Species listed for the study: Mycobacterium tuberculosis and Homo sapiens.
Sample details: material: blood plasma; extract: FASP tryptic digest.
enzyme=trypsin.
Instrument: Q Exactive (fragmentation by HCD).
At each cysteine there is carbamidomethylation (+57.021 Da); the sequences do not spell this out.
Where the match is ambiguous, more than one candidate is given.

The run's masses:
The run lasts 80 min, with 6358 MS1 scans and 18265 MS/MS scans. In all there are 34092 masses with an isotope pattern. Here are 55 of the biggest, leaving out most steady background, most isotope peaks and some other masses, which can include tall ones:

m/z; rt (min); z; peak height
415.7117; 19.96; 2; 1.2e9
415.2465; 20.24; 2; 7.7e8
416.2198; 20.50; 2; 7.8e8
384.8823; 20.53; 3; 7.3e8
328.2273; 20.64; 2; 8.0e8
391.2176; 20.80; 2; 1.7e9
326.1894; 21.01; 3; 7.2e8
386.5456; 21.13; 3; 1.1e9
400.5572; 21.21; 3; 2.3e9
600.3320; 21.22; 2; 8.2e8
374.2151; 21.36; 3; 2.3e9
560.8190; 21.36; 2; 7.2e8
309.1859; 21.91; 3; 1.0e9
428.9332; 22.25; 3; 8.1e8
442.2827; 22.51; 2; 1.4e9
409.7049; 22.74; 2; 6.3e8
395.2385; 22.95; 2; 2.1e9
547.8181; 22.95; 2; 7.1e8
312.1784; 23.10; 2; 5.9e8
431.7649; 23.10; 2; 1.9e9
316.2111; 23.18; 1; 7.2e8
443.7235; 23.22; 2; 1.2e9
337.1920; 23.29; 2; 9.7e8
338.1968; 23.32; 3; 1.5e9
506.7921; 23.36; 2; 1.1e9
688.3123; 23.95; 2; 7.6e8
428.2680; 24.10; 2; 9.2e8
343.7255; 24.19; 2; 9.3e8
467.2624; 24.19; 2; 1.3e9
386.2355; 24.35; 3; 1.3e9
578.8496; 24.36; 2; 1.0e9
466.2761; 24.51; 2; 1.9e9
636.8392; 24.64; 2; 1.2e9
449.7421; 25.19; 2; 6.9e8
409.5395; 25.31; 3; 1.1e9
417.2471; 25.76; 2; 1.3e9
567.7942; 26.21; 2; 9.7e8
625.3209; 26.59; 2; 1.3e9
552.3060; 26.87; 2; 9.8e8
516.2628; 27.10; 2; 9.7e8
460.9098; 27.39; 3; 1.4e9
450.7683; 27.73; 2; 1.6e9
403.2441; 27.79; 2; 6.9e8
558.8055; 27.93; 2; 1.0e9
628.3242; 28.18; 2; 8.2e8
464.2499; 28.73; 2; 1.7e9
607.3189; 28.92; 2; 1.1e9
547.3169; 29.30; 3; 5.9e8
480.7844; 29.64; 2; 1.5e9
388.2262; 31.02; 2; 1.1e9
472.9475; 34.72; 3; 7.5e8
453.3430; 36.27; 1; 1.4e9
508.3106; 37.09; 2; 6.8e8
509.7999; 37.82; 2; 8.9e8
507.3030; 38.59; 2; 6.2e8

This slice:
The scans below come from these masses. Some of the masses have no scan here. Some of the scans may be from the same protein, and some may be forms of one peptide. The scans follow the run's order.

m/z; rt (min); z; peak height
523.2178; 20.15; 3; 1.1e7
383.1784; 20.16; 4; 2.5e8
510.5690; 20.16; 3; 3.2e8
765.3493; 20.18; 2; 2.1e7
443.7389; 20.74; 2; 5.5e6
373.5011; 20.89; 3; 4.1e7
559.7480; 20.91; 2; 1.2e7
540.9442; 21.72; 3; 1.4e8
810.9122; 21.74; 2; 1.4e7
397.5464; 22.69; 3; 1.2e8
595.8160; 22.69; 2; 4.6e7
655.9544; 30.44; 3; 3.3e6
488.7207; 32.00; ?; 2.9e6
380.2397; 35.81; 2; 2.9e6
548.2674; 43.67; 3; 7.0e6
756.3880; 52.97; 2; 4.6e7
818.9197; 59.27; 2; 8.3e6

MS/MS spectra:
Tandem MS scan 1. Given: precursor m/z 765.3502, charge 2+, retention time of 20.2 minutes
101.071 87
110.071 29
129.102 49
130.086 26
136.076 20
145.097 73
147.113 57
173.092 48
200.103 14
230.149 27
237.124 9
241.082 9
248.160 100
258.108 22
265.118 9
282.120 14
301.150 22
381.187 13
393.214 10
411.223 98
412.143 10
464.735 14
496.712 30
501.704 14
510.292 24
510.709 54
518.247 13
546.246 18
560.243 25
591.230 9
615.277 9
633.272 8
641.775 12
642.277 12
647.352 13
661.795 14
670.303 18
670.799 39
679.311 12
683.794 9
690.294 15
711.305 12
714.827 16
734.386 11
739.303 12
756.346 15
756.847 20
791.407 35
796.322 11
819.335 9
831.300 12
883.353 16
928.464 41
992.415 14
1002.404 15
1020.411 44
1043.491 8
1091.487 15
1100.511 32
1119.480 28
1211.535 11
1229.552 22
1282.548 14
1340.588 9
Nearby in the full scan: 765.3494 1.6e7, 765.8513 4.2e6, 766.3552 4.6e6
Fragment assignments: 101.07: imm(Q), 110.07: imm(H), 129.10: y1-18, 130.09: y1-17, 136.08: imm(Y), 145.10: a2, 147.11: y1, 173.09: b2, 200.10: int AQ, 230.15: y2-18, 237.12: int YT-28, 248.16: y2, 258.11: int QE, 265.12: int YT, 282.12: int HGS, 301.15: b3, 381.19: int GSHV, 393.21: y3-18, 411.22: y3, 464.74: y8^2+, 501.70: b10-18^2+, 510.29: y4, 510.71: b10^2+, 560.24: b11^2+, 615.28: y11^2+, 641.78: b12^2+, 642.28: b12^2+ M+1, 647.35: y5, 670.30: y12-18^2+, 670.80: y12-17^2+, 679.31: y12^2+, 711.31: a7, 714.83: y13^2+, 734.39: y6, 739.30: b7, 756.35: prec-18^2+, 756.85: prec-18^2+ M+1, 791.41: y7, 796.32: b8, 883.35: b9, 928.46: y8, 992.42: a10, 1002.40: b10-18, 1020.41: b10, 1043.49: y9, 1091.49: a11, 1100.51: y10, 1119.48: b11, 1211.54: y11-18, 1229.55: y11, 1282.55: b12, 1340.59: y12-17
Likeliest peptide: TAQEGDHGSHVYTK - 99%
From: Alpha-2-macroglobulin (A2M, P01023)

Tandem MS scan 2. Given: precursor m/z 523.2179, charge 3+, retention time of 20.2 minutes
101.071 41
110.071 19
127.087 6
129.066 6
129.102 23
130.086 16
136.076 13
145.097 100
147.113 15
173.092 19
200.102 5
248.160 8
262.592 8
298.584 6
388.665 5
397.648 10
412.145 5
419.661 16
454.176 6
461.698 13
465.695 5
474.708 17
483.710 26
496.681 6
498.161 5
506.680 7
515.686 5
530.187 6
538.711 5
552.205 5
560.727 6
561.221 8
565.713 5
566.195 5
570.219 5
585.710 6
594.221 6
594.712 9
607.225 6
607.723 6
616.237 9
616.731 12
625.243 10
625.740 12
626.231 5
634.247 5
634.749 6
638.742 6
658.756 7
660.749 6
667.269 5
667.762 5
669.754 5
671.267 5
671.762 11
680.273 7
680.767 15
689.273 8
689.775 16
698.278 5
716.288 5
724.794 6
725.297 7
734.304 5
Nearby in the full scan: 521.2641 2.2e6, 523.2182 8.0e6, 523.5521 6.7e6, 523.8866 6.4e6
Fragment assignments: 101.07: imm(Q), 110.07: imm(H), 129.10: y1-18, 130.09: y1-17, 136.08: imm(Y), 145.10: a2, 147.11: y1, 173.09: b2, 200.10: int AQ, 248.16: y2, 560.73: y10-18^2+, 561.22: y10-17^2+, 625.24: y11-18^2+, 625.74: y11-17^2+, 660.75: b12^2+, 689.27: y12-18^2+, 689.78: y12-17^2+, 698.28: y12^2+, 724.79: y13-18^2+, 725.30: y13-18^2+ M+1
Likeliest peptide: TAQEGDHGSHVYTK with a calcium ion in place of two protons (+37.947 Da) (unlocalised) - 40%
From: Alpha-2-macroglobulin (A2M, P01023), if the peptide is right

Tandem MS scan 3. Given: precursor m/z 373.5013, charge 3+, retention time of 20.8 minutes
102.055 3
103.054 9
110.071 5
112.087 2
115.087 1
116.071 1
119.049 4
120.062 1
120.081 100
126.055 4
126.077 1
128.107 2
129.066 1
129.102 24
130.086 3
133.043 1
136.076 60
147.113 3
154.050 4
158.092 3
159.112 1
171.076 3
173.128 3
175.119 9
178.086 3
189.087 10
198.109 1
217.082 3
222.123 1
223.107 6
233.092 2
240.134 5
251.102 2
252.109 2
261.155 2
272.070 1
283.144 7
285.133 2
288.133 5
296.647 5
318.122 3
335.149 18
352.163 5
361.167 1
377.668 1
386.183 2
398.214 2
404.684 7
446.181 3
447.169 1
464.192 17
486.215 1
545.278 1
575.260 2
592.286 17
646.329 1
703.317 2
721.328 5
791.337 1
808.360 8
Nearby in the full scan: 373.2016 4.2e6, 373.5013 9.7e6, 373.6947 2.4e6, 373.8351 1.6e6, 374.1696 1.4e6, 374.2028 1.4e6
Fragment assignments: 102.06: imm(E), 112.09: imm(R-17), 120.08: imm(F), 133.04: imm(C(cam)), 136.08: imm(Y), 158.09: y1-17, 175.12: y1, 189.09: int SE-28, 217.08: int SE, 223.11: int YS-28, 233.09: int YS-18, 251.10: int YS, 283.14: a2, 288.13: y4-17^2+, 296.65: y4^2+, 318.12: y2-17, 335.15: y2, 352.16: y5-18^2+, 361.17: y5^2+, 404.68: y6^2+, 446.18: y3-18, 447.17: y3-17, 464.19: y3, 486.22: y7^2+, 575.26: y4-17, 592.29: y4, 703.32: y5-18, 721.33: y5, 791.34: y6-17, 808.36: y6
Likeliest peptide: FYSEKECR - 99%
From: Protein AMBP (AMBP, P02760)

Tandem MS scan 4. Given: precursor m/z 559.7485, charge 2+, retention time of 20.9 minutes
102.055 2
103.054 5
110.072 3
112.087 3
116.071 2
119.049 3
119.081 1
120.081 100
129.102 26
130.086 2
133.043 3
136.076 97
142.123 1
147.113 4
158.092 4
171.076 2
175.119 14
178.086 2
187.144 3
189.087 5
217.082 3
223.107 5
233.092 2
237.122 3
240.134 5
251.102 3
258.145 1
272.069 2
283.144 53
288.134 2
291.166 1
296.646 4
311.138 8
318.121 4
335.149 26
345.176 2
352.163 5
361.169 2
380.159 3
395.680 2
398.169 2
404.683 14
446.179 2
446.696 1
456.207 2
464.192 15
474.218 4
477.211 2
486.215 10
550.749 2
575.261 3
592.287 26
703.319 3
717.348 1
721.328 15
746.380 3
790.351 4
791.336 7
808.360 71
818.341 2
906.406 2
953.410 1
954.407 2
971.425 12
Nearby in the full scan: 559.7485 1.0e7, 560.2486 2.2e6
Same neutral mass as scan 3, at another charge and at about the same time. The peaks in common include that scan's y3, y4, y4^2+, y5, y5^2+, y6, y6^2+ and y7^2+.
Fragment assignments: 102.06: imm(E), 112.09: imm(R-17), 120.08: imm(F), 133.04: imm(C(cam)), 136.08: imm(Y), 158.09: y1-17, 175.12: y1, 189.09: int SE-28, 217.08: int SE, 223.11: int YS-28, 233.09: int YS-18, 240.13: int EK-18, 251.10: int YS, 258.15: int EK, 283.14: a2, 288.13: y4-17^2+, 296.65: y4^2+, 311.14: b2, 318.12: y2-17, 335.15: y2, 345.18: int SEK, 352.16: y5-18^2+, 361.17: y5^2+, 380.16: b3-18, 395.68: y6-18^2+, 398.17: b3, 404.68: y6^2+, 446.18: y3-18, 464.19: y3, 474.22: int SEKE, 477.21: y7-18^2+, 486.22: y7^2+, 550.75: prec-18^2+, 575.26: y4-17, 592.29: y4, 703.32: y5-18, 721.33: y5, 790.35: y6-18, 791.34: y6-17, 808.36: y6, 953.41: y7-18, 971.43: y7
Likeliest peptide: FYSEKECR - 99%
From: Protein AMBP (AMBP, P02760)

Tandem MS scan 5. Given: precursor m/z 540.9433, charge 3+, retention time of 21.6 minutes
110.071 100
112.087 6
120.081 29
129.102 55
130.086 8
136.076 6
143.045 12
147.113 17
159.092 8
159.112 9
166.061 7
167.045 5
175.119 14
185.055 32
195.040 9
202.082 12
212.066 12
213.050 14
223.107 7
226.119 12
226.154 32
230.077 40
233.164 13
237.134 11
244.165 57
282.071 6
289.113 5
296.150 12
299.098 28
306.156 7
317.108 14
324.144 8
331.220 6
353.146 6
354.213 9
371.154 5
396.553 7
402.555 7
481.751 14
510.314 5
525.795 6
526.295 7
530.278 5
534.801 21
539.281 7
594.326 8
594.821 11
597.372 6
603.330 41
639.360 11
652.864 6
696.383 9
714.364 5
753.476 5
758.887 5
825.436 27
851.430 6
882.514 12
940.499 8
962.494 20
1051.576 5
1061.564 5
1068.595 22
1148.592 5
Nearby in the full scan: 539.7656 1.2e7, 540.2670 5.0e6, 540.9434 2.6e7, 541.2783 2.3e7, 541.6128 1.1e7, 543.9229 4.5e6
Fragment assignments: 110.07: imm(H), 112.09: imm(R-17), 129.10: y1-18, 130.09: y1-17, 147.11: y1, 159.09: imm(W), 202.08: a2, 212.07: b2-18, 213.05: b2-17, 226.12: int PQ, 226.15: y2-18, 230.08: b2, 237.13: int VH, 244.17: y2, 289.11: a3, 296.15: int HW-28, 299.10: b3-18, 317.11: b3, 324.14: int HW, 354.21: int PQK, 510.31: int RPQK, 525.80: y8-18^2+, 526.30: y8-18^2+ M+1, 534.80: y8^2+, 594.33: y9-18^2+, 594.82: y9-17^2+, 597.37: y5, 603.33: y9^2+, 652.86: y10^2+, 696.38: y11^2+, 753.48: y6, 882.51: y7, 1051.58: y8-17, 1068.60: y8
Likeliest peptide: DNSVHWERPQKPK - 99%
From: Alpha-2-macroglobulin (A2M, P01023)

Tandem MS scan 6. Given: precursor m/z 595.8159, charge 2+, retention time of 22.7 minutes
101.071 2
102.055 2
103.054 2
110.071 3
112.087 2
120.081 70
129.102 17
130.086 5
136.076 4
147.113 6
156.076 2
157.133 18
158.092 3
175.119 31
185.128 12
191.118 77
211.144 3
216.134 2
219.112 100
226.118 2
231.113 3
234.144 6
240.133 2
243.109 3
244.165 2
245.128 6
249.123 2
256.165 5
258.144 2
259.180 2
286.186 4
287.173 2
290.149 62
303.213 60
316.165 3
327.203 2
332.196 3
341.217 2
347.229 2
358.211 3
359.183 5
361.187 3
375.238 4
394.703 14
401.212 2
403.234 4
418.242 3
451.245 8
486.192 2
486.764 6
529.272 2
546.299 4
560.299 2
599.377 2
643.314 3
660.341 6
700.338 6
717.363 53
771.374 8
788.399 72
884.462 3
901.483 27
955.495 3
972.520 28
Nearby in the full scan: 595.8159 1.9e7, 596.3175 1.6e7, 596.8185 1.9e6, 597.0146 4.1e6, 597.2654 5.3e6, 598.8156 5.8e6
Fragment assignments: 101.07: imm(Q), 112.09: imm(R-17), 120.08: imm(F), 157.13: int AL-28, 158.09: y1-17, 175.12: y1, 185.13: int AL, 191.12: a2, 219.11: b2, 243.11: int NQ, 256.17: int ALA, 286.19: y2-17, 290.15: b3, 303.21: y2, 332.20: int FAL, 359.18: y6^2+, 375.24: a4, 394.70: y7^2+, 401.21: y3-17, 403.23: b4, 418.24: y3, 451.25: y8^2+, 486.76: y9^2+, 529.27: y4-17, 546.30: y4, 560.30: y10^2+, 643.31: y5-17, 660.34: y5, 700.34: y6-17, 717.36: y6, 771.37: y7-17, 788.40: y7, 884.46: y8-17, 901.48: y8, 955.50: y9-17, 972.52: y9
Likeliest peptide: AFALAGNQDKR - 99%
From: Alpha-2-macroglobulin (A2M, P01023)

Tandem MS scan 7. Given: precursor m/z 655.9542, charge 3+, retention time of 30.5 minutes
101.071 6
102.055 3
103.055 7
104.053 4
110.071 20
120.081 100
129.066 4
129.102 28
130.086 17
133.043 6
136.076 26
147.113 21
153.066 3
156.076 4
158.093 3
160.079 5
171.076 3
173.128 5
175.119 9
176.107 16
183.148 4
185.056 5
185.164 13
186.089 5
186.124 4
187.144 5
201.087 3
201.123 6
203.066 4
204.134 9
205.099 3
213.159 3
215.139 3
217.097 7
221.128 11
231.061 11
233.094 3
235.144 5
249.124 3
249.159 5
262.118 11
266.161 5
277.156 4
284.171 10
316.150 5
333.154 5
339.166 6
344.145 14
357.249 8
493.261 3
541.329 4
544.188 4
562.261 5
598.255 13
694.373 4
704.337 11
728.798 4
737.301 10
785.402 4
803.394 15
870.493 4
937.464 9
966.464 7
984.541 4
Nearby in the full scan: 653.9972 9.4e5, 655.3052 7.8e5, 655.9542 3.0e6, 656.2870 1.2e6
Fragment assignments: 101.07: imm(Q), 120.08: imm(F), 129.10: y1-18, 130.09: y1-17, 136.08: imm(Y), 147.11: y1, 186.12: y2-18, 204.13: y2, 262.12: b2, 333.15: b3, 493.26: y5
Likeliest peptide: FNAVLTNPQGDYDTSTGK and a calcium ion in place of two protons (+37.947 Da), position not fixed by the fragments - 40%
From: Complement C1q subcomponent subunit C (C1QC, P02747), if the peptide is right

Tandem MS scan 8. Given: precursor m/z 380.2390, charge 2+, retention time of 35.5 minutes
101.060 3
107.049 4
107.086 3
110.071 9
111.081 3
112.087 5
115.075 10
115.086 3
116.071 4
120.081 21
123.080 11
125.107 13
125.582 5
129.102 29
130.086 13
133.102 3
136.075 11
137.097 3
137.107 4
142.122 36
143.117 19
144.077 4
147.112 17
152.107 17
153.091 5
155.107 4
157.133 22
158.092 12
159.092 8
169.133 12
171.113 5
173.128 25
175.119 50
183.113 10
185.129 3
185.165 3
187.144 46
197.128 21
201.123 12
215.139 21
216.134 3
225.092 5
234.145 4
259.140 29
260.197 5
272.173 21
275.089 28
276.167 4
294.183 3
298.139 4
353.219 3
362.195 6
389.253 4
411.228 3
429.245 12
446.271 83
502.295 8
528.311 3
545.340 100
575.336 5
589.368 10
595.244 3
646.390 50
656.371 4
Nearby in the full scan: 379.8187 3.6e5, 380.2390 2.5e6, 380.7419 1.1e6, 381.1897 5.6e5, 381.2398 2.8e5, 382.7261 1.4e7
Fragment assignments: 112.09: imm(R-17), 143.12: int GL-28, 158.09: y1-17, 171.11: int GL, 173.13: int TV-28, 175.12: y1, 183.11: int TV-18, 187.14: a2, 197.13: b2-18, 201.12: int TV, 215.14: b2, 259.14: y2-17, 276.17: y2, 353.22: b4-18, 389.25: y3, 429.25: y4-17, 446.27: y4, 528.31: y5-17, 545.34: y5, 646.39: y6
Likeliest peptide: LTVGLTR - 99%
From: Fibronectin (FN1, P02751)

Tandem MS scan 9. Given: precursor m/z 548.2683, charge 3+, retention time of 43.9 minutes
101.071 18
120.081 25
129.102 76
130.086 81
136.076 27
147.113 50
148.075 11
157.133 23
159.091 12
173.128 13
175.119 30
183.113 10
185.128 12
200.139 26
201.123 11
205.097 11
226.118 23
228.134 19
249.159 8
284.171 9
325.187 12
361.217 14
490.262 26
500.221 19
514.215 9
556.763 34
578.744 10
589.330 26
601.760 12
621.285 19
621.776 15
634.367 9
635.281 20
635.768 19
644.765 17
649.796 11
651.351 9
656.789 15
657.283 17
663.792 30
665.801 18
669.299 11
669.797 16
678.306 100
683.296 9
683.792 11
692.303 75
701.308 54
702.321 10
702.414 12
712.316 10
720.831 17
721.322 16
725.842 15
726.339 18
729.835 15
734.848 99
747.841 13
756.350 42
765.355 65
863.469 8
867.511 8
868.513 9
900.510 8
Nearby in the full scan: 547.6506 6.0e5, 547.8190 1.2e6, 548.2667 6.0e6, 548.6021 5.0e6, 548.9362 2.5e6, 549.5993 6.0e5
Fragment assignments: -
Likeliest peptide: unidentified

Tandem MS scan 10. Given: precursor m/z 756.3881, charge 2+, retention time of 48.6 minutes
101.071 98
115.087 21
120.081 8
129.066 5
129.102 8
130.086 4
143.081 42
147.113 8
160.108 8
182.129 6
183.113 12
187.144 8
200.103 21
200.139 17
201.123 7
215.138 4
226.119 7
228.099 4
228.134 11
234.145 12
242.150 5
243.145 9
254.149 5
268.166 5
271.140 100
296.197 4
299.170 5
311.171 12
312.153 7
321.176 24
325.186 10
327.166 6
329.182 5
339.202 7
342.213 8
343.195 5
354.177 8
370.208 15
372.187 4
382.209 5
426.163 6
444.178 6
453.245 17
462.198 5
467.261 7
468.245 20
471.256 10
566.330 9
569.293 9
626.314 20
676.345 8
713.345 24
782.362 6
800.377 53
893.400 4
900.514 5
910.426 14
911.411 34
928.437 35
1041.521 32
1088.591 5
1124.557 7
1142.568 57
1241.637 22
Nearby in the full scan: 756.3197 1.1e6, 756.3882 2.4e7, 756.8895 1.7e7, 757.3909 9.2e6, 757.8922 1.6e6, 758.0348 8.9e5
Fragment assignments: 101.07: imm(Q), 115.09: a2, 120.08: imm(F), 129.10: y1-18, 130.09: y1-17, 143.08: b2, 147.11: y1, 183.11: int VT-18, 187.14: int TI-28, 200.10: int AQ, 200.14: int QV-28, 201.12: int VT, 215.14: int TI, 228.13: int QV, 234.15: y2, 242.15: int IQ, 243.15: a3, 271.14: b3, 299.17: int AQV, 311.17: int QVT-18, 321.18: y3, 325.19: int TIQ-18, 329.18: int QVT, 342.21: a4, 343.20: int TIQ, 370.21: b4, 453.25: b5-18, 468.25: y4, 471.26: b5, 566.33: b6-18, 569.29: y5, 626.31: y6, 676.35: y13-18^2+, 713.35: y7, 782.36: y8-18, 800.38: y8, 910.43: y9-18, 911.41: y9-17, 928.44: y9, 1041.52: y10, 1124.56: y11-18, 1142.57: y11, 1241.64: y12
Likeliest peptide: AAQVTIQSSGTFSSK - 99%
From: Alpha-2-macroglobulin (A2M, P01023)

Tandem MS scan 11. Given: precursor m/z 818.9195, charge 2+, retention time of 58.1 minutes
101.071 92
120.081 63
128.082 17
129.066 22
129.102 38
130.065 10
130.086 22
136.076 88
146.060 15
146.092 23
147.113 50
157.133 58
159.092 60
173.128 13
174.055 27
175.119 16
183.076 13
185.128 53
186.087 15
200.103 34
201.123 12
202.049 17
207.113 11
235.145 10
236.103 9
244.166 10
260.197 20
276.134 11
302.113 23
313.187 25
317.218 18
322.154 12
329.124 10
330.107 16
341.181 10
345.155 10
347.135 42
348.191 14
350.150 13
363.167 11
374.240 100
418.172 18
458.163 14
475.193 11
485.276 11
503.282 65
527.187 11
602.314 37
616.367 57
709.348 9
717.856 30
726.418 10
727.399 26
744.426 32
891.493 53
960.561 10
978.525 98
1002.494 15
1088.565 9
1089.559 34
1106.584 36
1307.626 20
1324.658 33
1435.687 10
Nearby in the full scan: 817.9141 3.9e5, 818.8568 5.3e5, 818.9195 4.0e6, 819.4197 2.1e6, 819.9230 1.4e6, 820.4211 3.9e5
Fragment assignments: 101.07: imm(Q), 120.08: imm(F), 129.10: y1-18, 130.09: y1-17, 147.11: y1, 157.13: a2, 159.09: imm(W), 185.13: b2, 200.10: int AQ, 260.20: y2, 276.13: int FQ, 313.19: b3, 317.22: y3, 345.16: int QSF-18, 347.14: int QW(+31.99), 363.17: int QSF, 374.24: y4, 418.17: int AQW(+31.99), 475.19: int QW(+31.99)Q, 485.28: y5-18, 503.28: y5, 616.37: y6, 717.86: y12-18^2+, 726.42: y7-18, 727.40: y7-17, 744.43: y7, 891.49: y8, 978.53: y9, 1088.57: y10-18, 1089.56: y10-17, 1106.58: y10, 1307.63: y11-17, 1324.66: y11, 1435.69: y12-17
Likeliest peptide: IAQW(+31.99)QSFQLEGGLK - 90%
From: Alpha-2-macroglobulin (A2M, P01023)

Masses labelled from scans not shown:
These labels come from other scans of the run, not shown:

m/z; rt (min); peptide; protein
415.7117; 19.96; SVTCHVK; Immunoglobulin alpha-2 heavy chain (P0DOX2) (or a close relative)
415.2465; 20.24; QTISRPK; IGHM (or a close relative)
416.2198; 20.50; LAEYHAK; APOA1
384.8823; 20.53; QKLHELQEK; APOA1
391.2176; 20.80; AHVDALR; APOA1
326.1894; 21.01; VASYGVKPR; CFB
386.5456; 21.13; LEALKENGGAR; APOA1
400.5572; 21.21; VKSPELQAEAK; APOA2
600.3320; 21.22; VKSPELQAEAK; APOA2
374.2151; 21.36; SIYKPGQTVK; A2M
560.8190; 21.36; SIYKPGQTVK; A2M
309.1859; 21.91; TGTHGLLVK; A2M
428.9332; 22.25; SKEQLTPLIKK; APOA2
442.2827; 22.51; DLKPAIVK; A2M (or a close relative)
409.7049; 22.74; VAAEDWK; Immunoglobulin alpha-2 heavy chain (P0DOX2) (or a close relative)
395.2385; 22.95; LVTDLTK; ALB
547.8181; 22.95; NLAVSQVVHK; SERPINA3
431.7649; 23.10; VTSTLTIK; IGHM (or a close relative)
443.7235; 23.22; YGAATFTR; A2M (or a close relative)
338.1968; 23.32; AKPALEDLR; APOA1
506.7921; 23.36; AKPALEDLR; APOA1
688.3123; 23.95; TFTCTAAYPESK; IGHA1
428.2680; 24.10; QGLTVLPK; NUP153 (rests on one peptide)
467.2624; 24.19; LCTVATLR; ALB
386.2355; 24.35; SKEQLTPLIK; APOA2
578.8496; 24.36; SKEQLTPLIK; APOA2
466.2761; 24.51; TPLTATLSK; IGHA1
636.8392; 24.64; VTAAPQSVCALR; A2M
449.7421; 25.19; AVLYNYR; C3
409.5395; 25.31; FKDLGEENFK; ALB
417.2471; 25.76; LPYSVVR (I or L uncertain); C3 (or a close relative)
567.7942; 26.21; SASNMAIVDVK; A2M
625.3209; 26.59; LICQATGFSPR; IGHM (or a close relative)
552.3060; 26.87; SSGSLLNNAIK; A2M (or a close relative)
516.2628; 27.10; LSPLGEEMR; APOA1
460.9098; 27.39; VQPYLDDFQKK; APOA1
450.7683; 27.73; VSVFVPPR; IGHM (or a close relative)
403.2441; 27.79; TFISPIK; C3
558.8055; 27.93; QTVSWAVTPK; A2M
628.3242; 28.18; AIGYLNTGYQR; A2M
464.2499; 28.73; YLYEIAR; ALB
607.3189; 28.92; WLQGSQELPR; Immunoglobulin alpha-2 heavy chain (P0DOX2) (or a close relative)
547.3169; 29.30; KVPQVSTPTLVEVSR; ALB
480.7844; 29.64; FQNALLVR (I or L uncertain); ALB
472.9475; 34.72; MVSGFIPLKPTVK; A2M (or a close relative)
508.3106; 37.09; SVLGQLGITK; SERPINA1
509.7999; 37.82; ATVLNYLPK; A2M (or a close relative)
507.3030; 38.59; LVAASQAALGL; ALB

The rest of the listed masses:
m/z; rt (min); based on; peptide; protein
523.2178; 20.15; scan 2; TAQEGDHGSHVYTK plus a calcium ion in place of two protons (+37.947 Da), site not determined (only a guess); A2M, if the peptide is right
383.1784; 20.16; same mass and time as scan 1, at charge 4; TAQEGDHGSHVYTK; A2M
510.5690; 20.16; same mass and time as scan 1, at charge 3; TAQEGDHGSHVYTK; A2M
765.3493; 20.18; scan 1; TAQEGDHGSHVYTK; A2M
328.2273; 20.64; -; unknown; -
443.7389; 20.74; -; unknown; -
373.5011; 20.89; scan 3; FYSEKECR; AMBP
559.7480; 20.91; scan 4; FYSEKECR; AMBP
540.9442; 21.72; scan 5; DNSVHWERPQKPK; A2M
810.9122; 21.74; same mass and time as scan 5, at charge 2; DNSVHWERPQKPK; A2M
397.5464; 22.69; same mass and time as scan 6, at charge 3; AFALAGNQDKR; A2M
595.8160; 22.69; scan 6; AFALAGNQDKR; A2M
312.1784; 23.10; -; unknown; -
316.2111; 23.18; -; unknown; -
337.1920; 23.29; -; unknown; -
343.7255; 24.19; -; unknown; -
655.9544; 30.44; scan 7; FNAVLTNPQGDYDTSTGK and a calcium ion in place of two protons (+37.947 Da), position not fixed by the fragments (only a guess); C1QC, if the peptide is right
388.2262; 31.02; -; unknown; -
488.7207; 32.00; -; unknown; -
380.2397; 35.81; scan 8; LTVGLTR; FN1
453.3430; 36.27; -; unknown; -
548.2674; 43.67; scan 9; unknown; -
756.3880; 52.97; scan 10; AAQVTIQSSGTFSSK; A2M
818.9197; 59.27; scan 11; IAQW(+31.99)QSFQLEGGLK; A2M

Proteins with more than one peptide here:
- Scans 1, 5, 6, 10 and 11: 5 peptides of Alpha-2-macroglobulin (A2M, P01023). These scans cover residues 175-188, 1134-1147, 1153-1163, 1178-1190 and 1275-1289 of its 1474 residues. Scan 2 may belong here too.